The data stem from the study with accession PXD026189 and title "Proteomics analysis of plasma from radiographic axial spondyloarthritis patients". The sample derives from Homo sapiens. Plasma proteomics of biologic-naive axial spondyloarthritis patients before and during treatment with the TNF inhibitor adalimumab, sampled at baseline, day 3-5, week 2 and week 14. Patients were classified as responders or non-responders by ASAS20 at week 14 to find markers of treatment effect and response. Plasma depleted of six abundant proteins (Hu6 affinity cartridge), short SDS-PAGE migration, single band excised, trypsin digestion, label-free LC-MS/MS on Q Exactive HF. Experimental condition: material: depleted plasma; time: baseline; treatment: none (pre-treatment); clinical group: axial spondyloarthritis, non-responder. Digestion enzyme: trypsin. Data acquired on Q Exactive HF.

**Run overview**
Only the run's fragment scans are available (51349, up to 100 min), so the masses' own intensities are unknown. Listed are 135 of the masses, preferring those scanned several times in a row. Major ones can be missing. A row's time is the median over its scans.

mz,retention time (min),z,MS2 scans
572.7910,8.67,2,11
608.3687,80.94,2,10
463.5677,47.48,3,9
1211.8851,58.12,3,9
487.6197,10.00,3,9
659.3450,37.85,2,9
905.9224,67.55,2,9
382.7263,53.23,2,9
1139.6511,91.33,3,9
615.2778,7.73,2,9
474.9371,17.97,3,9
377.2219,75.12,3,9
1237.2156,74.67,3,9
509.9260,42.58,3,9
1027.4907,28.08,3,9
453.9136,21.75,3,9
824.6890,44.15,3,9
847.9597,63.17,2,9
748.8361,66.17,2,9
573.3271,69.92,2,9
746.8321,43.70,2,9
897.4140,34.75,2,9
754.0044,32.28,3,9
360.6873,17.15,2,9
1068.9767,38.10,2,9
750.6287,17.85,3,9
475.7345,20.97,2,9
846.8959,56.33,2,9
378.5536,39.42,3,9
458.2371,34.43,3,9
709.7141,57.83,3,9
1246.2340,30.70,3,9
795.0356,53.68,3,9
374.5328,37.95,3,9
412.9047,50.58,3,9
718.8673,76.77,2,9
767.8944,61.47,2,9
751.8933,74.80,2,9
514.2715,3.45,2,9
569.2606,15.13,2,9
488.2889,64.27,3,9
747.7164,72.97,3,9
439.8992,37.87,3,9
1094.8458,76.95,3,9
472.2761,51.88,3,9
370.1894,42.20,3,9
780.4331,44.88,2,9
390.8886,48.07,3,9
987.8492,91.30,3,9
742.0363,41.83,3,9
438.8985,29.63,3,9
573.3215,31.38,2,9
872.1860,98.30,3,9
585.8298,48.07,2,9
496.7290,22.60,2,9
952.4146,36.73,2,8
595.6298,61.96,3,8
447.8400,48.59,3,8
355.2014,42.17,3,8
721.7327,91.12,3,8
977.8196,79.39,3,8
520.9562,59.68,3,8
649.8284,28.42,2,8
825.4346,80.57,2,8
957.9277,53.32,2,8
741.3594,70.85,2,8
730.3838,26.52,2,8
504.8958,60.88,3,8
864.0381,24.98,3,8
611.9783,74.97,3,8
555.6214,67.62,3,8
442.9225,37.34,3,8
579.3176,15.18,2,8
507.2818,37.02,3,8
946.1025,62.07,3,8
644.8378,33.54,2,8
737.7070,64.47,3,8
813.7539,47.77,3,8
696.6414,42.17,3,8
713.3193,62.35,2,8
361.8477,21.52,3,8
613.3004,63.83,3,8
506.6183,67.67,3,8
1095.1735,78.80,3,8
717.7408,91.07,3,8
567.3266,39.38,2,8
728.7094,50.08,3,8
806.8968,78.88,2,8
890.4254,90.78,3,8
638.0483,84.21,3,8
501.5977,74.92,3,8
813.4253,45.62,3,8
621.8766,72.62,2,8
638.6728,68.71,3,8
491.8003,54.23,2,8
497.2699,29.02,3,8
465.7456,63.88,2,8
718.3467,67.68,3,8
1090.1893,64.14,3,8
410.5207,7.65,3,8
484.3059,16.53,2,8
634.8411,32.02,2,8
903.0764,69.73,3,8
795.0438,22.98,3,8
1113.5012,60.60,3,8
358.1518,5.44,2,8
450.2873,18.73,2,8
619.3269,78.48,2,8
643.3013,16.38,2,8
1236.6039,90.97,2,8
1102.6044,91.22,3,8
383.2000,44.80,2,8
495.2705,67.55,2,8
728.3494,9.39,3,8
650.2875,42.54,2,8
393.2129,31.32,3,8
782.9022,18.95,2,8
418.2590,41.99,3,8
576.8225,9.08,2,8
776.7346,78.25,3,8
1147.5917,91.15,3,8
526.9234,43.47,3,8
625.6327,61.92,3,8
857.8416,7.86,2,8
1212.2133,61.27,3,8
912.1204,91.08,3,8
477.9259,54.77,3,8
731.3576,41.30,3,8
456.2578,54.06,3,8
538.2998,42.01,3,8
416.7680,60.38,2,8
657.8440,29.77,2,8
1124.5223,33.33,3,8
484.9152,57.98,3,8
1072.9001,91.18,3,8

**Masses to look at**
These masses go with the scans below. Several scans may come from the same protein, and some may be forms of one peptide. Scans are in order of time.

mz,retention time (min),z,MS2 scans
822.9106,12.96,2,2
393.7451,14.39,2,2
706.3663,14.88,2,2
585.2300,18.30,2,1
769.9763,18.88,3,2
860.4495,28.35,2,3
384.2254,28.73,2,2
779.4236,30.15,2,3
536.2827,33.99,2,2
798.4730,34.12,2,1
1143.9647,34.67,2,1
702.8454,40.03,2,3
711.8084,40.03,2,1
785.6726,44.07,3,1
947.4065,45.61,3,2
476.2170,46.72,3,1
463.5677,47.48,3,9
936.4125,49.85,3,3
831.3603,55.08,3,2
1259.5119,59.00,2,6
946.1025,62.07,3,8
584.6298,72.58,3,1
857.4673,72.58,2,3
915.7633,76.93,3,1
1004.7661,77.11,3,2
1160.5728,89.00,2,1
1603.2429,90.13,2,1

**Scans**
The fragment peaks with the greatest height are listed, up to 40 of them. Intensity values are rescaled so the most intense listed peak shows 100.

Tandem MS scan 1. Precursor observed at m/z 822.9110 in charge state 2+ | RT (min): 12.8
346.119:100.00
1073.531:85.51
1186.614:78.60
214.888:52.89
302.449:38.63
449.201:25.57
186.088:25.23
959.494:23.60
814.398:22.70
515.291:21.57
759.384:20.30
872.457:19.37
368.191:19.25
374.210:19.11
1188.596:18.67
Top candidate: GQC(cam)IINSNKDDRPK
Confidence in the match: 99%
Close rivals: -
Peaks accounted for:
346.119:100.00 b3
1073.531:85.51 y9
1186.614:78.60 y10
214.888:52.89 ?
302.449:38.63 ?
449.201:25.57 ?
186.088:25.23 b2
959.494:23.60 y8
814.398:22.70 p-NH3^2+
515.291:21.57 y4
759.384:20.30 ?
872.457:19.37 y7
368.191:19.25 ?
374.210:19.11 ?
1188.596:18.67 ?

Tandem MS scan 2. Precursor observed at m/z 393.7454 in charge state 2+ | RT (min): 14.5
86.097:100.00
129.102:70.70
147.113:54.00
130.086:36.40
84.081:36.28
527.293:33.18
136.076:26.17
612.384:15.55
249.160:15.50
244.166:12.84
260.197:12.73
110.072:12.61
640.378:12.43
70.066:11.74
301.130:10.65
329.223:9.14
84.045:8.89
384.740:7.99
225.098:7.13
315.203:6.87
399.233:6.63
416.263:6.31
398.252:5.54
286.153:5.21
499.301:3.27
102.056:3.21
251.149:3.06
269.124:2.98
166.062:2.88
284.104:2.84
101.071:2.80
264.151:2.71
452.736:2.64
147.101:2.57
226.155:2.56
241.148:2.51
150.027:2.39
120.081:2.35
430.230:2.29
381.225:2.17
Top candidate: ERLGALK
Confidence in the match: 45%
Close rivals: ERIGAIK 45%
These differ only by I and L, which have the same mass.
Peaks accounted for under the best match:
86.097:100.00 L/I immonium
129.102:70.70 y1-H2O
147.113:54.00 y1
130.086:36.40 y1-NH3
84.081:36.28 K-NH3 immonium
527.293:33.18 b5
136.076:26.17 ?
612.384:15.55 a6
249.160:15.50 ?
244.166:12.84 ?
260.197:12.73 y2
110.072:12.61 ?
640.378:12.43 b6
70.066:11.74 ?
301.130:10.65 ?
329.223:9.14 y6^2+
84.045:8.89 E-H2O immonium
384.740:7.99 p-H2O^2+
225.098:7.13 ?
315.203:6.87 ?
399.233:6.63 b3
416.263:6.31 ?
398.252:5.54 internal-RLGA
286.153:5.21 b2
499.301:3.27 a5
102.056:3.21 a1
251.149:3.06 ?
269.124:2.98 b2-NH3
166.062:2.88 ?
284.104:2.84 ?
101.071:2.80 ?
264.151:2.71 b5^2+
452.736:2.64 ?
147.101:2.57 ?
226.155:2.56 ?
241.148:2.51 ?
150.027:2.39 ?
120.081:2.35 ?
430.230:2.29 ?
381.225:2.17 b3-H2O

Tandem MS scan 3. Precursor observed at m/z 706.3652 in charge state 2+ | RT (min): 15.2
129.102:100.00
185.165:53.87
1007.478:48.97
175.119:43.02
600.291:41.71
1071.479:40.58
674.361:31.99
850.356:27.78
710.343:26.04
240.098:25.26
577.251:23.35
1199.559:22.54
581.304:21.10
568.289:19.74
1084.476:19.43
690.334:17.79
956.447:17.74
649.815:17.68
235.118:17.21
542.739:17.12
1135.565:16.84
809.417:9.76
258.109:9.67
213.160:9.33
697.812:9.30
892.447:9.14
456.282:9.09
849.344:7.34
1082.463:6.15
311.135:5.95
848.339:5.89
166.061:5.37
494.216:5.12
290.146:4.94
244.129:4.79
Top candidate: LVKDM(ox)VEYKDR
Confidence in the match: 99%
Close rivals: -
Peaks accounted for:
129.102:100.00 ?
185.165:53.87 a2
1007.478:48.97 y8-CH4SO
175.119:43.02 y1
600.291:41.71 y9^2+
1071.479:40.58 y8
674.361:31.99 ?
850.356:27.78 ?
710.343:26.04 y5
240.098:25.26 ?
577.251:23.35 ?
1199.559:22.54 y9
581.304:21.10 y4
568.289:19.74 y9-CH4SO^2+
1084.476:19.43 ?
690.334:17.79 ?
956.447:17.74 y7
649.815:17.68 y10^2+
235.118:17.21 ?
542.739:17.12 ?
1135.565:16.84 ?
809.417:9.76 y6
258.109:9.67 ?
213.160:9.33 b2
697.812:9.30 ?
892.447:9.14 y7-CH4SO
456.282:9.09 b4
849.344:7.34 ?
1082.463:6.15 ?
311.135:5.95 ?
848.339:5.89 ?
166.061:5.37 ?
494.216:5.12 ?
290.146:4.94 y2
244.129:4.79 internal-KD

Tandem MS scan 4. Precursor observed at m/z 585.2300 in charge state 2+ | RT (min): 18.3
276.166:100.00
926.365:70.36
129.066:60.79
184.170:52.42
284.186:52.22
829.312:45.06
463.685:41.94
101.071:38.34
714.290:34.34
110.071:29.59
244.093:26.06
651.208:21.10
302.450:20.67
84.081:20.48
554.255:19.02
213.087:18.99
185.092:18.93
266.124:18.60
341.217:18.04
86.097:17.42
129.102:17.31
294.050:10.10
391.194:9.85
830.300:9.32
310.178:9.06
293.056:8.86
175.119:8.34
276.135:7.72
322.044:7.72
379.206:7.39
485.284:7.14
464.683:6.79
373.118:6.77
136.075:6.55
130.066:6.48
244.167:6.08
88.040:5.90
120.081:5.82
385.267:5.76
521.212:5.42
Top candidate: GADPDC(cam)YDTR
Confidence in the match: 99%
Close rivals: -
Peaks accounted for:
276.166:100.00 y2
926.365:70.36 y7
129.066:60.79 b2
184.170:52.42 ?
284.186:52.22 ?
829.312:45.06 y6
463.685:41.94 y7^2+
101.071:38.34 a2
714.290:34.34 y5
110.071:29.59 ?
244.093:26.06 b3
651.208:21.10 internal-PDC(cam)YD
302.450:20.67 ?
84.081:20.48 ?
554.255:19.02 y4
213.087:18.99 internal-DP
185.092:18.93 internal-DP-CO
266.124:18.60 ?
341.217:18.04 ?
86.097:17.42 ?
129.102:17.31 ?
294.050:10.10 ?
391.194:9.85 y3
830.300:9.32 ?
310.178:9.06 ?
293.056:8.86 ?
175.119:8.34 y1
276.135:7.72 ?
322.044:7.72 ?
379.206:7.39 ?
485.284:7.14 ?
464.683:6.79 ?
373.118:6.77 internal-PDC(cam)
136.075:6.55 Y immonium
130.066:6.48 ?
244.167:6.08 ?
88.040:5.90 D immonium
120.081:5.82 ?
385.267:5.76 ?
521.212:5.42 ?

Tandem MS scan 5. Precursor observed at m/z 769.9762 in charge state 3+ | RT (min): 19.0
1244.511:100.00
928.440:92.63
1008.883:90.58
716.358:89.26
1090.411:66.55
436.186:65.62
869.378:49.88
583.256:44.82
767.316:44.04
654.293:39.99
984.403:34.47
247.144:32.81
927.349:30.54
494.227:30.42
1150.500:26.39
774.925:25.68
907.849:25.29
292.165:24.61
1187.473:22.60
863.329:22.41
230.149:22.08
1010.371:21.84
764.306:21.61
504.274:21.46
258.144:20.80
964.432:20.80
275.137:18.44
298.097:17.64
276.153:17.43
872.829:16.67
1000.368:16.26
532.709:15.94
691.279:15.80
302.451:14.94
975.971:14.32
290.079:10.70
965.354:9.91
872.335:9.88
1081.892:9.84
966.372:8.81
Top candidate: none found

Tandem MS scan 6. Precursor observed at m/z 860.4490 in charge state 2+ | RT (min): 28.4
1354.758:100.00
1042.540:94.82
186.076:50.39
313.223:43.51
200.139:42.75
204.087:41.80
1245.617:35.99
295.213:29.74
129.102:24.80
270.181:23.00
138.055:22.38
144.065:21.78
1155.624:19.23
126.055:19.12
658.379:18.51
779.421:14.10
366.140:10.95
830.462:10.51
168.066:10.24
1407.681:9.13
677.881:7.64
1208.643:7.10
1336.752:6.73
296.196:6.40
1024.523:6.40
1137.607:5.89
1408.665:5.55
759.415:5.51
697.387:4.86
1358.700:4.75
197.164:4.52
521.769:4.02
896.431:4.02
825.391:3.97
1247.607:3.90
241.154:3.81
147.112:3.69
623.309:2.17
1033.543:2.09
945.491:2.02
Top candidate: AKLPDATPTELAK, carrying O-linked sugar of composition HexNAc1Hex1 (+365.132 Da) at an undetermined site
Confidence in the match: 90%
Close rivals: -
Peaks accounted for:
1354.758:100.00 Y0
1042.540:94.82 y10
186.076:50.39 oxonium HexNAc-H2O
313.223:43.51 b3
200.139:42.75 b2
204.087:41.80 oxonium HexNAc
1245.617:35.99 ?
295.213:29.74 b3-H2O
129.102:24.80 y1-H2O
270.181:23.00 ?
138.055:22.38 oxonium HexNAc fragment
144.065:21.78 oxonium HexNAc fragment
1155.624:19.23 y11
126.055:19.12 ?
658.379:18.51 y6
779.421:14.10 Y1^2+
366.140:10.95 oxonium HexHexNAc
830.462:10.51 y8
168.066:10.24 oxonium HexNAc-2H2O
1407.681:9.13 ?
677.881:7.64 Y0^2+
1208.643:7.10 b12
1336.752:6.73 ?
296.196:6.40 b3-NH3
1024.523:6.40 b10
1137.607:5.89 b11
1408.665:5.55 ?
759.415:5.51 y7
697.387:4.86 b7
1358.700:4.75 ?
197.164:4.52 ?
521.769:4.02 y10^2+
896.431:4.02 ?
825.391:3.97 ?
1247.607:3.90 ?
241.154:3.81 ?
147.112:3.69 y1
623.309:2.17 ?
1033.543:2.09 ?
945.491:2.02 y9

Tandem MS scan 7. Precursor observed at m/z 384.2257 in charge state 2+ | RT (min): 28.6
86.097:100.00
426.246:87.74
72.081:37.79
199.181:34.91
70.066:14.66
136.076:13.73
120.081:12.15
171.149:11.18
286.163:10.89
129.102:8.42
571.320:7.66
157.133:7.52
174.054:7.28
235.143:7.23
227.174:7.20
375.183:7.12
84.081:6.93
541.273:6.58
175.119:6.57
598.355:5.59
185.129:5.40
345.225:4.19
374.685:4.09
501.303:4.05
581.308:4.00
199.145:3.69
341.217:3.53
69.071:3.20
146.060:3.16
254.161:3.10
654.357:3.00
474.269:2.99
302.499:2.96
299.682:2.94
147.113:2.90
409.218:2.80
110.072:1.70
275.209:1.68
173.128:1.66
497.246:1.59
Top candidate: ILDPRGP
Confidence in the match: 60%
Close rivals: -
Peaks accounted for:
86.097:100.00 L/I immonium
426.246:87.74 y4
72.081:37.79 ?
199.181:34.91 a2
70.066:14.66 P immonium
136.076:13.73 ?
120.081:12.15 ?
171.149:11.18 ?
286.163:10.89 ?
129.102:8.42 ?
571.320:7.66 ?
157.133:7.52 ?
174.054:7.28 ?
235.143:7.23 ?
227.174:7.20 b2
375.183:7.12 ?
84.081:6.93 ?
541.273:6.58 y5
175.119:6.57 ?
598.355:5.59 ?
185.129:5.40 ?
345.225:4.19 ?
374.685:4.09 ?
501.303:4.05 ?
581.308:4.00 ?
199.145:3.69 ?
341.217:3.53 ?
69.071:3.20 ?
146.060:3.16 ?
254.161:3.10 internal-PR
654.357:3.00 y6
474.269:2.99 ?
302.499:2.96 ?
299.682:2.94 ?
147.113:2.90 ?
409.218:2.80 y4-NH3
110.072:1.70 ?
275.209:1.68 ?
173.128:1.66 ?
497.246:1.59 ?

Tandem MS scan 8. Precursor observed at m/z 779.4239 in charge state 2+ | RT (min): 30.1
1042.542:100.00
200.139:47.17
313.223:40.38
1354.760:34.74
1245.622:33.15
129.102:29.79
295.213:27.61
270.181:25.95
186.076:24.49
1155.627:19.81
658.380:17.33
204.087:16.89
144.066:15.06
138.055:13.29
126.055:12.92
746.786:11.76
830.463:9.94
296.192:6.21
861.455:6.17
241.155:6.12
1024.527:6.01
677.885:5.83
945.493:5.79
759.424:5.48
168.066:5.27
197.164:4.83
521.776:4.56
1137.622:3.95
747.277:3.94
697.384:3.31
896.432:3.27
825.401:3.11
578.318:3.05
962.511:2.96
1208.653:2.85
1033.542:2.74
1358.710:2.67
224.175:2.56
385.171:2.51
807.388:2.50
Top candidate: AKLPDATPTELAK plus O-linked sugar of composition HexNAc1 (+203.079 Da), site not determined
Confidence in the match: 90%
Close rivals: -
Peaks accounted for:
1042.542:100.00 y10
200.139:47.17 b2
313.223:40.38 b3
1354.760:34.74 Y0
1245.622:33.15 ?
129.102:29.79 y1-H2O
295.213:27.61 b3-H2O
270.181:25.95 ?
186.076:24.49 oxonium HexNAc-H2O
1155.627:19.81 y11
658.380:17.33 y6
204.087:16.89 oxonium HexNAc
144.066:15.06 oxonium HexNAc fragment
138.055:13.29 oxonium HexNAc fragment
126.055:12.92 ?
746.786:11.76 ?
830.463:9.94 y8
296.192:6.21 ?
861.455:6.17 ?
241.155:6.12 ?
1024.527:6.01 b10
677.885:5.83 Y0^2+
945.493:5.79 y9
759.424:5.48 y7
168.066:5.27 oxonium HexNAc-2H2O
197.164:4.83 ?
521.776:4.56 y10^2+
1137.622:3.95 b11
747.277:3.94 ?
697.384:3.31 b7
896.432:3.27 ?
825.401:3.11 ?
578.318:3.05 y11^2+
962.511:2.96 ?
1208.653:2.85 b12
1033.542:2.74 ?
1358.710:2.67 ?
224.175:2.56 ?
385.171:2.51 internal-PDAT
807.388:2.50 ?

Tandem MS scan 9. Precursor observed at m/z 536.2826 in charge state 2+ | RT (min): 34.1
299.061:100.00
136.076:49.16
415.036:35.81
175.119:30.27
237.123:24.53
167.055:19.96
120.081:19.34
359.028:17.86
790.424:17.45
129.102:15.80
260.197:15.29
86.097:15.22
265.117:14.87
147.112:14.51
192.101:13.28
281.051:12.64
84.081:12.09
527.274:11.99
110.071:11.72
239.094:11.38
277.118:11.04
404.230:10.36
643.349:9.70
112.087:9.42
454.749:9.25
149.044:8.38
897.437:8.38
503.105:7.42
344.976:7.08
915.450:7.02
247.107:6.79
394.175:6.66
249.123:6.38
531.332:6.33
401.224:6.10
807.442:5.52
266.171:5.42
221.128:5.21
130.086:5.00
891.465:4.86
Top candidate: YTFELSRR
Confidence in the match: 98%
Close rivals: -
Peaks accounted for:
299.061:100.00 ?
136.076:49.16 Y immonium
415.036:35.81 ?
175.119:30.27 y1
237.123:24.53 a2
167.055:19.96 ?
120.081:19.34 F immonium
359.028:17.86 ?
790.424:17.45 y6-NH3
129.102:15.80 ?
260.197:15.29 ?
86.097:15.22 L/I immonium
265.117:14.87 b2
147.112:14.51 ?
192.101:13.28 ?
281.051:12.64 ?
84.081:12.09 ?
527.274:11.99 p-H2O^2+
110.071:11.72 ?
239.094:11.38 ?
277.118:11.04 internal-FE
404.230:10.36 y6^2+
643.349:9.70 y5-NH3
112.087:9.42 R-NH3 immonium
454.749:9.25 y7^2+
149.044:8.38 ?
897.437:8.38 b7
503.105:7.42 ?
344.976:7.08 ?
915.450:7.02 ?
247.107:6.79 b2-H2O
394.175:6.66 b3-H2O
249.123:6.38 internal-TF
531.332:6.33 y4
401.224:6.10 y3-NH3
807.442:5.52 y6
266.171:5.42 y4^2+
221.128:5.21 internal-TF-CO
130.086:5.00 ?
891.465:4.86 y7-NH3

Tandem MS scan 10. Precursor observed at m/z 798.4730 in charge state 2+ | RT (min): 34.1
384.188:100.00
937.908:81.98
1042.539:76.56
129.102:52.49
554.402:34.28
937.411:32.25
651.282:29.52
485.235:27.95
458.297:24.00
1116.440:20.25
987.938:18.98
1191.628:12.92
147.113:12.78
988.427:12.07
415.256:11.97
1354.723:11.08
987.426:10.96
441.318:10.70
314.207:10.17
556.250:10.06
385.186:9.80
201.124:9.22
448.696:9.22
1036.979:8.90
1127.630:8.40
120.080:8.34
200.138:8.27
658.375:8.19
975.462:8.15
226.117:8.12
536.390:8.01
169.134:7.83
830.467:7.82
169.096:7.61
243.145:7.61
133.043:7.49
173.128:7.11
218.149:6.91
Top candidate: LKAKLPDATPTELAK
Confidence in the match: 90%
Close rivals: -
Peaks accounted for:
384.188:100.00 ?
937.908:81.98 ?
1042.539:76.56 y10
129.102:52.49 y1-H2O
554.402:34.28 b5
937.411:32.25 ?
651.282:29.52 ?
485.235:27.95 ?
458.297:24.00 ?
1116.440:20.25 ?
987.938:18.98 ?
1191.628:12.92 ?
147.113:12.78 y1
988.427:12.07 ?
415.256:11.97 ?
1354.723:11.08 ?
987.426:10.96 ?
441.318:10.70 b4
314.207:10.17 y3-NH3
556.250:10.06 ?
385.186:9.80 ?
201.124:9.22 y2-NH3
448.696:9.22 ?
1036.979:8.90 ?
1127.630:8.40 ?
120.080:8.34 ?
200.138:8.27 y2-H2O
658.375:8.19 y6
975.462:8.15 ?
226.117:8.12 ?
536.390:8.01 b5-H2O
169.134:7.83 ?
830.467:7.82 y8
169.096:7.61 ?
243.145:7.61 ?
133.043:7.49 ?
173.128:7.11 ?
218.149:6.91 y2

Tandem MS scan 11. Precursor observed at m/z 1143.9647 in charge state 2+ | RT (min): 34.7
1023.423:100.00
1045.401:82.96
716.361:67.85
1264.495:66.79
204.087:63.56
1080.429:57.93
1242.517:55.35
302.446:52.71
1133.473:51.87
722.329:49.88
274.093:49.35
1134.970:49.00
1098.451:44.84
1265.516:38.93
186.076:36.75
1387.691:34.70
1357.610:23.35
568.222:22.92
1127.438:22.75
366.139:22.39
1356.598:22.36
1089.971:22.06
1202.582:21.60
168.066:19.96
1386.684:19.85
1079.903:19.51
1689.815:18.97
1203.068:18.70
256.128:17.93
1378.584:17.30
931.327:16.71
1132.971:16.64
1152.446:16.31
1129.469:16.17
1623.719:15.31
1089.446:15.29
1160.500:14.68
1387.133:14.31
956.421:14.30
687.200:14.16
Top candidate: SC(cam)ESNSPFPVHPGTAEC(cam)C(cam)TK with a sodium ion in place of a proton (+21.982 Da) (unlocalised)
Confidence in the match: 40%
Close rivals: -
Peaks accounted for:
1023.423:100.00 y9
1045.401:82.96 ?
716.361:67.85 ?
1264.495:66.79 b11
204.087:63.56 ?
1080.429:57.93 ?
1242.517:55.35 y11-NH3
302.446:52.71 ?
1133.473:51.87 ?
722.329:49.88 ?
274.093:49.35 ?
1134.970:49.00 p-H2O^2+
1098.451:44.84 ?
1265.516:38.93 ?
186.076:36.75 ?
1387.691:34.70 ?
1357.610:23.35 y12 13C
568.222:22.92 y4
1127.438:22.75 b10
366.139:22.39 ?
1356.598:22.36 y12
1089.971:22.06 ?
1202.582:21.60 ?
168.066:19.96 ?
1386.684:19.85 ?
1079.903:19.51 ?
1689.815:18.97 ?
1203.068:18.70 ?
256.128:17.93 internal-PGT
1378.584:17.30 ?
931.327:16.71 b8
1132.971:16.64 ?
1152.446:16.31 ?
1129.469:16.17 ?
1623.719:15.31 ?
1089.446:15.29 ?
1160.500:14.68 y10
1387.133:14.31 ?
956.421:14.30 ?
687.200:14.16 b6

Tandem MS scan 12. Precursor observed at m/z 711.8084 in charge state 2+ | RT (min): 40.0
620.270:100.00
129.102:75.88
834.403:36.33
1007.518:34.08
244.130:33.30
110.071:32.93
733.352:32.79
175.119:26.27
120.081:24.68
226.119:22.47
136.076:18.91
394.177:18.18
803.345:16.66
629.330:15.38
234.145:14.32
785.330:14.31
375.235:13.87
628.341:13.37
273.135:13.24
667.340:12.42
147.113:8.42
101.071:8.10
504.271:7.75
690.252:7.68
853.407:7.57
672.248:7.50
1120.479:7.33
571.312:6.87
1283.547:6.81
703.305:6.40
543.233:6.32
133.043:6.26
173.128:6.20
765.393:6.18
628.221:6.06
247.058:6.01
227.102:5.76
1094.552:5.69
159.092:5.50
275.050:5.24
Top candidate: C(pyrocam)MADKTLPEC(cam)SK
Confidence in the match: 75%
Close rivals: -
Peaks accounted for:
620.270:100.00 y5
129.102:75.88 y1-H2O
834.403:36.33 y7
1007.518:34.08 ?
244.130:33.30 ?
110.071:32.93 ?
733.352:32.79 y6
175.119:26.27 ?
120.081:24.68 ?
226.119:22.47 ?
136.076:18.91 ?
394.177:18.18 y3
803.345:16.66 b7
629.330:15.38 ?
234.145:14.32 y2
785.330:14.31 b7-H2O
375.235:13.87 ?
628.341:13.37 ?
273.135:13.24 ?
667.340:12.42 ?
147.113:8.42 y1
101.071:8.10 ?
504.271:7.75 ?
690.252:7.68 b6
853.407:7.57 ?
672.248:7.50 b6-H2O
1120.479:7.33 ?
571.312:6.87 ?
1283.547:6.81 ?
703.305:6.40 ?
543.233:6.32 ?
133.043:6.26 C(cam) immonium
173.128:6.20 ?
765.393:6.18 ?
628.221:6.06 ?
247.058:6.01 a2
227.102:5.76 ?
1094.552:5.69 ?
159.092:5.50 ?
275.050:5.24 b2

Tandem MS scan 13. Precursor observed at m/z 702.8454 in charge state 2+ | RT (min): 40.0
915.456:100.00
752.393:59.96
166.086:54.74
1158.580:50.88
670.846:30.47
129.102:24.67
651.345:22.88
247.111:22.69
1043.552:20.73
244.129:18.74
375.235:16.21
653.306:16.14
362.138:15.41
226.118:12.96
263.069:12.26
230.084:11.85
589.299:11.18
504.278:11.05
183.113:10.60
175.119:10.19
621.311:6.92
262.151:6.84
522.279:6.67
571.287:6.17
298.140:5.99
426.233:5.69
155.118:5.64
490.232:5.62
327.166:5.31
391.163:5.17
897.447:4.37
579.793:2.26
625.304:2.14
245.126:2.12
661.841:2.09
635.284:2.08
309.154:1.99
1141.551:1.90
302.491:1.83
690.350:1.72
Top candidate: VM(ox)DKYTFELSR
Confidence in the match: 99%
Close rivals: -
Peaks accounted for:
915.456:100.00 y7
752.393:59.96 y6
166.086:54.74 ?
1158.580:50.88 y9
670.846:30.47 p-CH4SO^2+
129.102:24.67 ?
651.345:22.88 y5
247.111:22.69 b2
1043.552:20.73 y8
244.129:18.74 internal-DK
375.235:16.21 y3
653.306:16.14 ?
362.138:15.41 b3
226.118:12.96 ?
263.069:12.26 internal-M(ox)D
230.084:11.85 ?
589.299:11.18 b5-CH4SO
504.278:11.05 y4
183.113:10.60 b2-CH4SO
175.119:10.19 y1
621.311:6.92 ?
262.151:6.84 y2
522.279:6.67 y8^2+
571.287:6.17 ?
298.140:5.99 b3-CH4SO
426.233:5.69 b4-CH4SO
155.118:5.64 ?
490.232:5.62 b4
327.166:5.31 ?
391.163:5.17 internal-M(ox)DK
897.447:4.37 y7-H2O
579.793:2.26 y9^2+
625.304:2.14 ?
245.126:2.12 y2-NH3
661.841:2.09 ?
635.284:2.08 b5-H2O
309.154:1.99 ?
1141.551:1.90 y9-NH3
302.491:1.83 ?
690.350:1.72 b6-CH4SO

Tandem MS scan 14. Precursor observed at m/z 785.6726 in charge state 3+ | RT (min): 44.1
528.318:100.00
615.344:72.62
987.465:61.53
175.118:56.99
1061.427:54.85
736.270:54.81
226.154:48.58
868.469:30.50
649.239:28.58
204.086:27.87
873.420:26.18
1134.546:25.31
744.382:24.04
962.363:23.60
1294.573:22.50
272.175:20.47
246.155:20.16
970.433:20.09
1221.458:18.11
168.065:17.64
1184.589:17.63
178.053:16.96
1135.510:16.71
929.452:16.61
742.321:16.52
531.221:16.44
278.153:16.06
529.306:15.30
Top candidate: C(cam)C(cam)KAESPEVC(cam)FNEESPKIGN
Confidence in the match: 99%
Close rivals: -
Peaks accounted for:
528.318:100.00 y5
615.344:72.62 y6
987.465:61.53 y9
175.118:56.99 ?
1061.427:54.85 b9
736.270:54.81 b6
226.154:48.58 internal-PK
868.469:30.50 ?
649.239:28.58 b5
204.086:27.87 ?
873.420:26.18 y8
1134.546:25.31 y10
744.382:24.04 y7
962.363:23.60 b8
1294.573:22.50 y11
272.175:20.47 ?
246.155:20.16 ?
970.433:20.09 y9-NH3
1221.458:18.11 b10
168.065:17.64 ?
1184.589:17.63 ?
178.053:16.96 ?
1135.510:16.71 ?
929.452:16.61 ?
742.321:16.52 ?
531.221:16.44 b9^2+
278.153:16.06 ?
529.306:15.30 ?

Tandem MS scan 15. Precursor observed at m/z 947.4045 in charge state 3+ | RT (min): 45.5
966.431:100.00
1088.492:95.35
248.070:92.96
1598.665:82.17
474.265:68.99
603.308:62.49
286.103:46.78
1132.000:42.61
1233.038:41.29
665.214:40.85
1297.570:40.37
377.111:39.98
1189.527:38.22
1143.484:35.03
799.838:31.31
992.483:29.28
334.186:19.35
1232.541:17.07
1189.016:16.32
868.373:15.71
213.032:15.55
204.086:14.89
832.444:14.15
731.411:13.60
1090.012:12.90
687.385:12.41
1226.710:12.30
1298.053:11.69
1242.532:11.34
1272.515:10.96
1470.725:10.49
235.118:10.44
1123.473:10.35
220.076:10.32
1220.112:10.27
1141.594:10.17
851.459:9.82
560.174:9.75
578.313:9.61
Top candidate: SC(cam)ESNSPFPVHPGTAEC(triox)C(cam)TKEGLER
Confidence in the match: 90%
Close rivals: -
Peaks accounted for:
966.431:100.00 y17^2+
1088.492:95.35 y19^2+
248.070:92.96 b2
1598.665:82.17 y14
474.265:68.99 y4
603.308:62.49 y5
286.103:46.78 ?
1132.000:42.61 y20^2+
1233.038:41.29 y22^2+ 13C
665.214:40.85 b6
1297.570:40.37 ?
377.111:39.98 b3
1189.527:38.22 y21^2+ 13C
1143.484:35.03 y9
799.838:31.31 y14^2+
992.483:29.28 y8
334.186:19.35 internal-PVH
1232.541:17.07 y22^2+
1189.016:16.32 y21^2+
868.373:15.71 y15^2+
213.032:15.55 ?
204.086:14.89 ?
832.444:14.15 y7
731.411:13.60 y6
1090.012:12.90 ?
687.385:12.41 ?
1226.710:12.30 ?
1298.053:11.69 ?
1242.532:11.34 b11
1272.515:10.96 y10
1470.725:10.49 ?
235.118:10.44 internal-HP
1123.473:10.35 ?
220.076:10.32 a2
1220.112:10.27 ?
1141.594:10.17 ?
851.459:9.82 ?
560.174:9.75 b5-H2O
578.313:9.61 ?

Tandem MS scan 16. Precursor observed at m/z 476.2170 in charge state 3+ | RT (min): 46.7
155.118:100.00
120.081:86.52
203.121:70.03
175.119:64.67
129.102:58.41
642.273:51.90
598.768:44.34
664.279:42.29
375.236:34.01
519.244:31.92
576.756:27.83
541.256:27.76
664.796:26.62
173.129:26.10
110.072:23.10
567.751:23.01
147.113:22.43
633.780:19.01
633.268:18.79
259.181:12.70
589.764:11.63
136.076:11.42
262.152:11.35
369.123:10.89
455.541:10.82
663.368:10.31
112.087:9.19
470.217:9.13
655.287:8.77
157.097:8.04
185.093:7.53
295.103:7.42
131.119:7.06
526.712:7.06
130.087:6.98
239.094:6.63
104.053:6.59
Relative to scan 13, this peptide measures about 21.95 Da heavier. Shared peaks include scan 13's y1, y2 and y3.
Top candidate: VMDKYTFELSR + a calcium ion in place of two protons (+37.947 Da) (site open)
Confidence in the match: 90%
Close rivals: -
Peaks accounted for:
155.118:100.00 ?
120.081:86.52 F immonium
203.121:70.03 a2
175.119:64.67 y1
129.102:58.41 ?
642.273:51.90 ?
598.768:44.34 y9^2+
664.279:42.29 y10^2+
375.236:34.01 y3
519.244:31.92 ?
576.756:27.83 ?
541.256:27.76 y8^2+
664.796:26.62 ?
173.129:26.10 ?
110.072:23.10 ?
567.751:23.01 ?
147.113:22.43 ?
633.780:19.01 ?
633.268:18.79 ?
259.181:12.70 ?
589.764:11.63 y9-H2O^2+
136.076:11.42 Y immonium
262.152:11.35 y2
369.123:10.89 ?
455.541:10.82 ?
663.368:10.31 ?
112.087:9.19 R-NH3 immonium
470.217:9.13 p-H2O^3+
655.287:8.77 y10-H2O^2+
157.097:8.04 ?
185.093:7.53 ?
295.103:7.42 ?
131.119:7.06 ?
526.712:7.06 b8^2+
130.087:6.98 ?
239.094:6.63 ?
104.053:6.59 M immonium

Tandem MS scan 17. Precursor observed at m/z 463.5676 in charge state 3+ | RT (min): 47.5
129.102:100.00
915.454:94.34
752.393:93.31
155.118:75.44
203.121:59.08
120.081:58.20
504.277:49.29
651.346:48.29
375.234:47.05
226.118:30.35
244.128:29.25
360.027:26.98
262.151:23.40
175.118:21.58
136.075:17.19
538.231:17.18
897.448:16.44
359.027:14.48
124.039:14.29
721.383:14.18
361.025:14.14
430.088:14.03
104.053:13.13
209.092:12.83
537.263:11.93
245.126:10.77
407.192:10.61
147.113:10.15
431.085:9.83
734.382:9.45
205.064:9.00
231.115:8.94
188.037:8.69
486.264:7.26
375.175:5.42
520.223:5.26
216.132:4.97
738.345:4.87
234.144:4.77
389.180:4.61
Compared with scan 13, the neutral mass is about 16.00 Da lighter. Shared peaks include that scan's y1, y2, y3, y4, y5, y6 and y7. Shifted by that mass: that scan's b2 to 231.115.
Top candidate: VMDKYTFELSR
Confidence in the match: 99%
Close rivals: -
Peaks accounted for:
129.102:100.00 ?
915.454:94.34 y7
752.393:93.31 y6
155.118:75.44 ?
203.121:59.08 a2
120.081:58.20 F immonium
504.277:49.29 y4
651.346:48.29 y5
375.234:47.05 y3
226.118:30.35 ?
244.128:29.25 y4-NH3^2+
360.027:26.98 ?
262.151:23.40 y2
175.118:21.58 y1
136.075:17.19 Y immonium
538.231:17.18 internal-MDKY
897.448:16.44 y7-H2O
359.027:14.48 ?
124.039:14.29 ?
721.383:14.18 ?
361.025:14.14 ?
430.088:14.03 ?
104.053:13.13 M immonium
209.092:12.83 ?
537.263:11.93 ?
245.126:10.77 y2-NH3
407.192:10.61 internal-DKY
147.113:10.15 ?
431.085:9.83 ?
734.382:9.45 y6-H2O
205.064:9.00 ?
231.115:8.94 b2
188.037:8.69 ?
486.264:7.26 y4-H2O
375.175:5.42 ?
520.223:5.26 ?
216.132:4.97 ?
738.345:4.87 b6
234.144:4.77 ?
389.180:4.61 ?

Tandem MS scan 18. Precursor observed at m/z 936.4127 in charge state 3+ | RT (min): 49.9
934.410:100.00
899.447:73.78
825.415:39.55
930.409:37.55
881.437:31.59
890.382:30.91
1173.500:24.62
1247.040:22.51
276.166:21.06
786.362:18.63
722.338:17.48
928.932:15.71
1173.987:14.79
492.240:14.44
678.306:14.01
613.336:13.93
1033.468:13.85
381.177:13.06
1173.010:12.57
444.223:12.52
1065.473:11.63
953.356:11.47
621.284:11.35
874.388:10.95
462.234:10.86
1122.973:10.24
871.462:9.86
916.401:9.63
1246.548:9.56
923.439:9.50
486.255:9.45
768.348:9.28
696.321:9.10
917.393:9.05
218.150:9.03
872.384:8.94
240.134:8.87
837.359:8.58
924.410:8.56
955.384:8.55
Top candidate: EGKFTDSENVC(cam)Q(deam)ERDADPDTFFAK
Confidence in the match: 45%
Close rivals: EGKFTDSEN(deam)VC(cam)QERDADPDTFFAK 30%; EGKFTDSENVC(cam)QERDADPDTFFAK at M+1 5%
Peaks accounted for under the best match:
934.410:100.00 ?
899.447:73.78 ?
825.415:39.55 y7
930.409:37.55 p-H2O^3+
881.437:31.59 ?
890.382:30.91 ?
1173.500:24.62 y20^2+
1247.040:22.51 y21^2+
276.166:21.06 ?
786.362:18.63 ?
722.338:17.48 ?
928.932:15.71 ?
1173.987:14.79 ?
492.240:14.44 ?
678.306:14.01 b6
613.336:13.93 y5
1033.468:13.85 ?
381.177:13.06 ?
1173.010:12.57 ?
444.223:12.52 b4-H2O
1065.473:11.63 y18^2+
953.356:11.47 ?
621.284:11.35 ?
874.388:10.95 y22^3+
462.234:10.86 b4
1122.973:10.24 y19^2+
871.462:9.86 ?
916.401:9.63 ?
1246.548:9.56 ?
923.439:9.50 ?
486.255:9.45 ?
768.348:9.28 ?
696.321:9.10 ?
917.393:9.05 ?
218.150:9.03 y2
872.384:8.94 ?
240.134:8.87 ?
837.359:8.58 ?
924.410:8.56 ?
955.384:8.55 ?

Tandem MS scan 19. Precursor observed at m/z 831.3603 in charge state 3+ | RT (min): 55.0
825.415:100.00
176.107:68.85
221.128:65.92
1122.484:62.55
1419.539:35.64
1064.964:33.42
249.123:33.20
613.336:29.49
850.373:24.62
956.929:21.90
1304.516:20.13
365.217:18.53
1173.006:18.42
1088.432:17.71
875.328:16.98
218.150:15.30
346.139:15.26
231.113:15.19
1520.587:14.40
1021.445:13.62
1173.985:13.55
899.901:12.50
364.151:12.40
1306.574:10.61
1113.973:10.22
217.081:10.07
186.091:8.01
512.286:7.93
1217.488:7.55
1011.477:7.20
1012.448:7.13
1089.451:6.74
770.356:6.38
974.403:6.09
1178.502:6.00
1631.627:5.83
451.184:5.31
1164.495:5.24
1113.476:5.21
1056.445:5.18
Top candidate: FTDSENVC(cam)QERDADPDTFFAK
Confidence in the match: 99%
Close rivals: -
Peaks accounted for:
825.415:100.00 y7
176.107:68.85 ?
221.128:65.92 a2
1122.484:62.55 y19^2+
1419.539:35.64 ?
1064.964:33.42 y18^2+
249.123:33.20 b2
613.336:29.49 y5
850.373:24.62 y14^2+
956.929:21.90 y16^2+
1304.516:20.13 ?
365.217:18.53 y3
1173.006:18.42 y20^2+
1088.432:17.71 ?
875.328:16.98 ?
218.150:15.30 y2
346.139:15.26 b3-H2O
231.113:15.19 b2-H2O
1520.587:14.40 ?
1021.445:13.62 y17^2+
1173.985:13.55 ?
899.901:12.50 y15^2+
364.151:12.40 b3
1306.574:10.61 ?
1113.973:10.22 y19-NH3^2+
217.081:10.07 internal-TD
186.091:8.01 ?
512.286:7.93 y4
1217.488:7.55 ?
1011.477:7.20 y9
1012.448:7.13 y17-H2O^2+
1089.451:6.74 ?
770.356:6.38 y13^2+
974.403:6.09 ?
1178.502:6.00 ?
1631.627:5.83 ?
451.184:5.31 b4
1164.495:5.24 b20-H2O^2+
1113.476:5.21 y19-H2O^2+
1056.445:5.18 y18-NH3^2+

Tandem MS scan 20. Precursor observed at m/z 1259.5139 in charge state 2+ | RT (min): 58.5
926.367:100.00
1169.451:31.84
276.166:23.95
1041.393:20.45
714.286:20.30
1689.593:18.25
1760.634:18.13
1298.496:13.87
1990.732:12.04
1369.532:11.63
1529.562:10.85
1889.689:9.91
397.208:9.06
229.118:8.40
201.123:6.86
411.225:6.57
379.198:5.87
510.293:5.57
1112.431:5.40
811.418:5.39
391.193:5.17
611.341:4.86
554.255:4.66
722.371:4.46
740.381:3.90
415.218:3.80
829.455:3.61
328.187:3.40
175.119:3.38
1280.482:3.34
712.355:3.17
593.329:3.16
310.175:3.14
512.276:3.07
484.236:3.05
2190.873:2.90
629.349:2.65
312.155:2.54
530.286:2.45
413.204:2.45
Compared with scan 4, this peptide measures about 1348.57 Da heavier. Recurring here: that scan's y1, y2, y3, y4, y5 and y7.
Top candidate: EVVSLTEAC(cam)C(cam)AEGADPDC(cam)YDTR
Confidence in the match: 99%
Close rivals: -
Peaks accounted for:
926.367:100.00 y7
1169.451:31.84 y10
276.166:23.95 y2
1041.393:20.45 y8
714.286:20.30 y5
1689.593:18.25 y14
1760.634:18.13 y15
1298.496:13.87 y11
1990.732:12.04 y17
1369.532:11.63 y12
1529.562:10.85 y13
1889.689:9.91 y16
397.208:9.06 b4-H2O
229.118:8.40 b2
201.123:6.86 a2
411.225:6.57 ?
379.198:5.87 ?
510.293:5.57 b5-H2O
1112.431:5.40 y9
811.418:5.39 b8-H2O
391.193:5.17 y3
611.341:4.86 b6-H2O
554.255:4.66 y4
722.371:4.46 ?
740.381:3.90 b7-H2O
415.218:3.80 b4
829.455:3.61 ?
328.187:3.40 b3
175.119:3.38 y1
1280.482:3.34 y11-H2O
712.355:3.17 ?
593.329:3.16 ?
310.175:3.14 b3-H2O
512.276:3.07 ?
484.236:3.05 ?
2190.873:2.90 ?
629.349:2.65 b6
312.155:2.54 ?
530.286:2.45 ?
413.204:2.45 ?

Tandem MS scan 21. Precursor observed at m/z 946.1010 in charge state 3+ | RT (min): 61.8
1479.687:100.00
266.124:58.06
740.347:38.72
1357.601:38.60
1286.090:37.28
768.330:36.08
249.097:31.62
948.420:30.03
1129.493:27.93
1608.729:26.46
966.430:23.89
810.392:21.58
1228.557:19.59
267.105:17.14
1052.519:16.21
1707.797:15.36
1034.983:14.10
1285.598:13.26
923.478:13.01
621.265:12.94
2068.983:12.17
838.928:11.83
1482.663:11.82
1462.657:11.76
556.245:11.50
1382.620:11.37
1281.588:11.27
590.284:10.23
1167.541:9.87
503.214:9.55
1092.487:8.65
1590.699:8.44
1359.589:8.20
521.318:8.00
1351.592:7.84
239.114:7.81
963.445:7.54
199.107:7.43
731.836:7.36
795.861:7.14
Top candidate: HQPQ(deam)EFPTYVEPTNDEIC(cam)EAFRK
Confidence in the match: 95%
Close rivals: -
Peaks accounted for:
1479.687:100.00 y12
266.124:58.06 b2
740.347:38.72 y12^2+
1357.601:38.60 b11
1286.090:37.28 y21^2+
768.330:36.08 b6
249.097:31.62 b2-NH3
948.420:30.03 b8-H2O
1129.493:27.93 b9
1608.729:26.46 y13
966.430:23.89 b8
810.392:21.58 y6
1228.557:19.59 b10
267.105:17.14 ?
1052.519:16.21 y8
1707.797:15.36 y14
1034.983:14.10 y17^2+
1285.598:13.26 ?
923.478:13.01 y7
621.265:12.94 b5
2068.983:12.17 ?
838.928:11.83 ?
1482.663:11.82 ?
1462.657:11.76 y12-NH3
556.245:11.50 b9-H2O^2+
1382.620:11.37 ?
1281.588:11.27 y10
590.284:10.23 internal-PTYVE
1167.541:9.87 y9
503.214:9.55 internal-PQ(deam)EF
1092.487:8.65 ?
1590.699:8.44 ?
1359.589:8.20 ?
521.318:8.00 y4
1351.592:7.84 ?
239.114:7.81 ?
963.445:7.54 ?
199.107:7.43 internal-PT
731.836:7.36 y12-NH3^2+
795.861:7.14 y13-H2O^2+

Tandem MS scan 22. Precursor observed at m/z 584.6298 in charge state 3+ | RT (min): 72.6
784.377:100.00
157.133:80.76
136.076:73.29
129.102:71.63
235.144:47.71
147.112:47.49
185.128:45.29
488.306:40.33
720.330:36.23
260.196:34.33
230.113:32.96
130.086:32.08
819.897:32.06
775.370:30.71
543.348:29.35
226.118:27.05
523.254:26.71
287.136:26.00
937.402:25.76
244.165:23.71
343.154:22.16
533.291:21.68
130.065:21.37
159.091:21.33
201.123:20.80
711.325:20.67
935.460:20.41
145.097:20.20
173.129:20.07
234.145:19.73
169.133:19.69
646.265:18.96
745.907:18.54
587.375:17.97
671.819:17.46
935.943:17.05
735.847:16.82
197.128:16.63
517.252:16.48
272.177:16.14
Top candidate: IAPQLSTEELVSLGEK with a calcium ion in place of two protons (+37.947 Da) (unlocalised)
Confidence in the match: 40%
Close rivals: -
Peaks accounted for:
784.377:100.00 y14^2+
157.133:80.76 a2
136.076:73.29 ?
129.102:71.63 y1-H2O
235.144:47.71 ?
147.112:47.49 y1
185.128:45.29 b2
488.306:40.33 ?
720.330:36.23 ?
260.196:34.33 ?
230.113:32.96 ?
130.086:32.08 y1-NH3
819.897:32.06 y15^2+
775.370:30.71 y14-H2O^2+
543.348:29.35 ?
226.118:27.05 ?
523.254:26.71 y14^3+
287.136:26.00 ?
937.402:25.76 ?
244.165:23.71 ?
343.154:22.16 ?
533.291:21.68 y5
130.065:21.37 ?
159.091:21.33 ?
201.123:20.80 ?
711.325:20.67 ?
935.460:20.41 ?
145.097:20.20 ?
173.129:20.07 ?
234.145:19.73 ?
169.133:19.69 ?
646.265:18.96 ?
745.907:18.54 ?
587.375:17.97 ?
671.819:17.46 y12^2+
935.943:17.05 ?
735.847:16.82 y13^2+
197.128:16.63 ?
517.252:16.48 ?
272.177:16.14 ?

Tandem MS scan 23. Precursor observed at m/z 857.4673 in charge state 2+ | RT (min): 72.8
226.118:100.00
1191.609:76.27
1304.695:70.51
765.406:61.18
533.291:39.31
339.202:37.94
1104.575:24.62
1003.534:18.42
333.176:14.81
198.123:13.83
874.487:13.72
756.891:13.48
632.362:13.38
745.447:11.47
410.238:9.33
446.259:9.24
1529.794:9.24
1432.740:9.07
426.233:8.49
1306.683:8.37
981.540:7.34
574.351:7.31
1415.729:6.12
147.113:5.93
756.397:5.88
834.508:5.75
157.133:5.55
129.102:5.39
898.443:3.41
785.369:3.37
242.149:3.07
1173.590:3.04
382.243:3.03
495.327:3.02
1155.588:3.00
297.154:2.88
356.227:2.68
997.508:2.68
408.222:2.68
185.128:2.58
Top candidate: IAPQLSTEELVSLGEK
Confidence in the match: 99%
Close rivals: -
Peaks accounted for:
226.118:100.00 internal-PQ
1191.609:76.27 y11
1304.695:70.51 y12
765.406:61.18 y14^2+
533.291:39.31 y5
339.202:37.94 internal-PQL
1104.575:24.62 y10
1003.534:18.42 y9
333.176:14.81 y3
198.123:13.83 internal-PQ-CO
874.487:13.72 y8
756.891:13.48 y14-NH3^2+
632.362:13.38 y6
745.447:11.47 y7
410.238:9.33 b4
446.259:9.24 y4
1529.794:9.24 y14
1432.740:9.07 y13
426.233:8.49 internal-PQLS
1306.683:8.37 ?
981.540:7.34 ?
574.351:7.31 ?
1415.729:6.12 y13-NH3
147.113:5.93 y1
756.397:5.88 y14-H2O^2+
834.508:5.75 ?
157.133:5.55 a2
129.102:5.39 y1-H2O
898.443:3.41 ?
785.369:3.37 ?
242.149:3.07 internal-QL
1173.590:3.04 y11-H2O
382.243:3.03 a4
495.327:3.02 ?
1155.588:3.00 ?
297.154:2.88 internal-APQ
356.227:2.68 ?
997.508:2.68 ?
408.222:2.68 ?
185.128:2.58 b2

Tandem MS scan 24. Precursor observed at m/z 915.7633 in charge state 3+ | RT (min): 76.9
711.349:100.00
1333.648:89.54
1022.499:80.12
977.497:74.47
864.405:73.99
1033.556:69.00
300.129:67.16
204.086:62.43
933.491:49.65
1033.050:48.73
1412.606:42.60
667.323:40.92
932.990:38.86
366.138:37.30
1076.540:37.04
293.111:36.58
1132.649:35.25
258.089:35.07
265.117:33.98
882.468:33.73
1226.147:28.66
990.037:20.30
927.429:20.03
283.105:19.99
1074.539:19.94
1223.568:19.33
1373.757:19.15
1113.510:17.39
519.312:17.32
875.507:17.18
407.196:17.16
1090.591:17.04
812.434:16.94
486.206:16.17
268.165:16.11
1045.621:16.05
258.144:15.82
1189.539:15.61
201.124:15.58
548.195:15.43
Top candidate: NGQWSEPPKC(cam)LDPC(cam)VISQEIMEK
Confidence in the match: 90%
Close rivals: -
Peaks accounted for:
711.349:100.00 internal-PPKC(cam)LD
1333.648:89.54 y11
1022.499:80.12 y17^2+
977.497:74.47 y8
864.405:73.99 y7
1033.556:69.00 ?
300.129:67.16 b3
204.086:62.43 ?
933.491:49.65 ?
1033.050:48.73 ?
1412.606:42.60 b12
667.323:40.92 y11^2+
932.990:38.86 ?
366.138:37.30 ?
1076.540:37.04 ?
293.111:36.58 ?
1132.649:35.25 ?
258.089:35.07 ?
265.117:33.98 ?
882.468:33.73 ?
1226.147:28.66 ?
990.037:20.30 ?
927.429:20.03 ?
283.105:19.99 b3-NH3
1074.539:19.94 ?
1223.568:19.33 y20^2+
1373.757:19.15 ?
1113.510:17.39 b19^2+
519.312:17.32 ?
875.507:17.18 ?
407.196:17.16 y3
1090.591:17.04 ?
812.434:16.94 ?
486.206:16.17 b4
268.165:16.11 ?
1045.621:16.05 ?
258.144:15.82 y2-H2O
1189.539:15.61 ?
201.124:15.58 ?
548.195:15.43 ?

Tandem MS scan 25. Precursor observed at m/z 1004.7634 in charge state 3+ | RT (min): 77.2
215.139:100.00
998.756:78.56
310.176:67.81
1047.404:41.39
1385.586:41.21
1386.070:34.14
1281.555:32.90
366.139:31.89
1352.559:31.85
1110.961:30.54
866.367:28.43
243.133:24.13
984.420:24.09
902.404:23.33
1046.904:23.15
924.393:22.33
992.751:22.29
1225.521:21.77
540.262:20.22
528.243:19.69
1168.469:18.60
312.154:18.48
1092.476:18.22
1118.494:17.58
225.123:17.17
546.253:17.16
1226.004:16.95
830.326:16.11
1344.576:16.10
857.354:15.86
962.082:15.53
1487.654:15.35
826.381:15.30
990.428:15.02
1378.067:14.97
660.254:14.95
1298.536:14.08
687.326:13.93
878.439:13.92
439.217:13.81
Top candidate: ELSSFIDKGQELC(cam)ADYSENTFTEYK, carrying a calcium ion in place of two protons (+37.947 Da) at an undetermined site
Confidence in the match: 40%
Close rivals: -
Peaks accounted for:
215.139:100.00 a2
998.756:78.56 p-H2O^3+
310.176:67.81 y2
1047.404:41.39 b18-NH3^2+
1385.586:41.21 y23^2+
1386.070:34.14 ?
1281.555:32.90 y10
366.139:31.89 ?
1352.559:31.85 ?
1110.961:30.54 y18^2+
866.367:28.43 b15^2+
243.133:24.13 b2
984.420:24.09 ?
902.404:23.33 ?
1046.904:23.15 y17^2+
924.393:22.33 ?
992.751:22.29 ?
1225.521:21.77 ?
540.262:20.22 y4
528.243:19.69 ?
1168.469:18.60 y19^2+
312.154:18.48 b3-H2O
1092.476:18.22 ?
1118.494:17.58 y9
225.123:17.17 b2-H2O
546.253:17.16 b5-H2O
1226.004:16.95 ?
830.326:16.11 ?
1344.576:16.10 ?
857.354:15.86 b15-H2O^2+
962.082:15.53 ?
1487.654:15.35 ?
826.381:15.30 ?
990.428:15.02 ?
1378.067:14.97 ?
660.254:14.95 ?
1298.536:14.08 y21^2+
687.326:13.93 y5
878.439:13.92 ?
439.217:13.81 y3

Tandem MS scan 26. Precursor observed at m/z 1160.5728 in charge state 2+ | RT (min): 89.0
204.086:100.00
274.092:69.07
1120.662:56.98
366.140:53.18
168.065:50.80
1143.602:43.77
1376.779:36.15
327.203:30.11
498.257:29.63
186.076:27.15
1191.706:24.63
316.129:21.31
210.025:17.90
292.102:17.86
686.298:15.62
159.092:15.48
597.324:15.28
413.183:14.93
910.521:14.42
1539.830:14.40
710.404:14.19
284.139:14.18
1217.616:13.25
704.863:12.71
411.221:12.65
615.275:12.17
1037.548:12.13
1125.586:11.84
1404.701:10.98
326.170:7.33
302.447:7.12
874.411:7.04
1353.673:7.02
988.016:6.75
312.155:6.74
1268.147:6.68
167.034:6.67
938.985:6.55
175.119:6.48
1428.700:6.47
Top candidate: WEYSTNYGQAPLSLLVSYTK
Confidence in the match: 99%
Close rivals: -
Peaks accounted for:
204.086:100.00 ?
274.092:69.07 ?
1120.662:56.98 y10
366.140:53.18 ?
168.065:50.80 ?
1143.602:43.77 ?
1376.779:36.15 y13
327.203:30.11 ?
498.257:29.63 y4
186.076:27.15 ?
1191.706:24.63 y11
316.129:21.31 b2
210.025:17.90 ?
292.102:17.86 ?
686.298:15.62 ?
159.092:15.48 W immonium
597.324:15.28 y5
413.183:14.93 ?
910.521:14.42 y8
1539.830:14.40 y14
710.404:14.19 y6
284.139:14.18 ?
1217.616:13.25 ?
704.863:12.71 ?
411.221:12.65 y3
615.275:12.17 ?
1037.548:12.13 ?
1125.586:11.84 ?
1404.701:10.98 ?
326.170:7.33 ?
302.447:7.12 ?
874.411:7.04 ?
1353.673:7.02 ?
988.016:6.75 ?
312.155:6.74 ?
1268.147:6.68 ?
167.034:6.67 ?
938.985:6.55 ?
175.119:6.48 ?
1428.700:6.47 ?

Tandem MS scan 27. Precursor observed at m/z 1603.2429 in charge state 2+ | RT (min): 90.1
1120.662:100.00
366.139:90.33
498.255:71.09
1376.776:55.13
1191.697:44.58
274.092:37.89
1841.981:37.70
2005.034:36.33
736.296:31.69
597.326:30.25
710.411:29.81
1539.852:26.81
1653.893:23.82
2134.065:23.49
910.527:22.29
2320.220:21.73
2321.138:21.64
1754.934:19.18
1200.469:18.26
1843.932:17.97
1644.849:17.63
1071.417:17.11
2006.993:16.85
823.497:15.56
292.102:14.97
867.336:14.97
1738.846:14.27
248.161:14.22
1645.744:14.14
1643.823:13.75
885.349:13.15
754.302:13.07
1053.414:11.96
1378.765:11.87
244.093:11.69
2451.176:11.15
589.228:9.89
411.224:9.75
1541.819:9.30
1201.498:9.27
Top candidate: EYAN(deam)QFMWEYSTNYGQAPLSLLVSYTK at M+1
Confidence in the match: 70%
Close rivals: EYANQ(deam)FMWEYSTNYGQAPLSLLVSYTK at M+1 15%
Peaks accounted for under the best match:
1120.662:100.00 y10
366.139:90.33 ?
498.255:71.09 y4
1376.776:55.13 y13
1191.697:44.58 y11
274.092:37.89 ?
1841.981:37.70 y17
2005.034:36.33 y18
736.296:31.69 b6-H2O
597.326:30.25 y5
710.411:29.81 y6
1539.852:26.81 y14
1653.893:23.82 y15
2134.065:23.49 y19
910.527:22.29 y8
2320.220:21.73 ?
2321.138:21.64 ?
1754.934:19.18 y16
1200.469:18.26 b9
1843.932:17.97 ?
1644.849:17.63 ?
1071.417:17.11 b8
2006.993:16.85 ?
823.497:15.56 y7
292.102:14.97 ?
867.336:14.97 b7-H2O
1738.846:14.27 ?
248.161:14.22 y2
1645.744:14.14 ?
1643.823:13.75 ?
885.349:13.15 b7
754.302:13.07 b6
1053.414:11.96 b8-H2O
1378.765:11.87 ?
244.093:11.69 internal-N(deam)Q
2451.176:11.15 y21
589.228:9.89 b5-H2O
411.224:9.75 y3
1541.819:9.30 ?
1201.498:9.27 ?

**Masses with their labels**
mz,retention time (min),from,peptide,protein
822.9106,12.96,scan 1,GQC(cam)IINSNKDDRPK,AFM
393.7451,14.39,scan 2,ERLGALK (I or L uncertain),PDZD7 (or a close relative)
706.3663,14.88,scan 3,LVKDM(ox)VEYKDR,AFM
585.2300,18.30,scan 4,GADPDC(cam)YDTR,GC
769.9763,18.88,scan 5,no label,-
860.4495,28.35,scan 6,"AKLPDATPTELAK, carrying O-linked sugar of composition HexNAc1Hex1 (+365.132 Da) at an undetermined site",GC
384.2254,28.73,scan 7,ILDPRGP (uncertain),-
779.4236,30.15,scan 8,"AKLPDATPTELAK and O-linked sugar of composition HexNAc1 (+203.079 Da), position not fixed by the fragments",GC
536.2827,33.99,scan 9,YTFELSRR,GC
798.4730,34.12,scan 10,LKAKLPDATPTELAK,GC
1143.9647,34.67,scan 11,"SC(cam)ESNSPFPVHPGTAEC(cam)C(cam)TK plus a sodium ion in place of a proton (+21.982 Da), site not determined (only a guess)","GC, if the peptide is right"
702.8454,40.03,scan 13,VM(ox)DKYTFELSR,GC
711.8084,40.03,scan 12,C(pyrocam)MADKTLPEC(cam)SK (uncertain),"AFM, if the peptide is right"
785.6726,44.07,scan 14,C(cam)C(cam)KAESPEVC(cam)FNEESPKIGN,AFM
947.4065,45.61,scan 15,SC(cam)ESNSPFPVHPGTAEC(triox)C(cam)TKEGLER,GC
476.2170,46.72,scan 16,VMDKYTFELSR with a calcium ion in place of two protons (+37.947 Da); the site is not settled,GC
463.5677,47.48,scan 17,VMDKYTFELSR,GC
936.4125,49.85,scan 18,EGKFTDSENVC(cam)Q(deam)ERDADPDTFFAK (modification uncertain),AFM
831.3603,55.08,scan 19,FTDSENVC(cam)QERDADPDTFFAK,AFM
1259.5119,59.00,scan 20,EVVSLTEAC(cam)C(cam)AEGADPDC(cam)YDTR,GC
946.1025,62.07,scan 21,HQPQ(deam)EFPTYVEPTNDEIC(cam)EAFRK,GC
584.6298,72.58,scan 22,IAPQLSTEELVSLGEK with a calcium ion in place of two protons (+37.947 Da) (unlocalised) (only a guess),"AFM, if the peptide is right"
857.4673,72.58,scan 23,IAPQLSTEELVSLGEK,AFM
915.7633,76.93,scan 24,NGQWSEPPKC(cam)LDPC(cam)VISQEIMEK,CFHR2
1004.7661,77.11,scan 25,"ELSSFIDKGQELC(cam)ADYSENTFTEYK plus a calcium ion in place of two protons (+37.947 Da), site not determined (only a guess)","GC, if the peptide is right"
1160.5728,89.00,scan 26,WEYSTNYGQAPLSLLVSYTK,GC
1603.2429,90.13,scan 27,EYAN(deam)QFMWEYSTNYGQAPLSLLVSYTK at M+1 (uncertain),GC

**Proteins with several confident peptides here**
- Scans 1, 3, 14, 18, 19 and 23: 6 peptides of Afamin (AFM, P43652). These scans cover residues 66-76, 311-324, 330-353, 438-453 and 580-599 of its 599 residues. Scans 12 and 22 may belong here too.
- Scans 4, 6, 8, 9, 10, 13, 15, 16, 17, 20, 21, 26 and 27: 10 peptides of Vitamin D-binding protein (GC, P02774). These scans cover residues 66-87, 95-119, 128-150, 154-180, 342-353 and 426-440 of its 474 residues. Scans 11 and 25 may belong here too.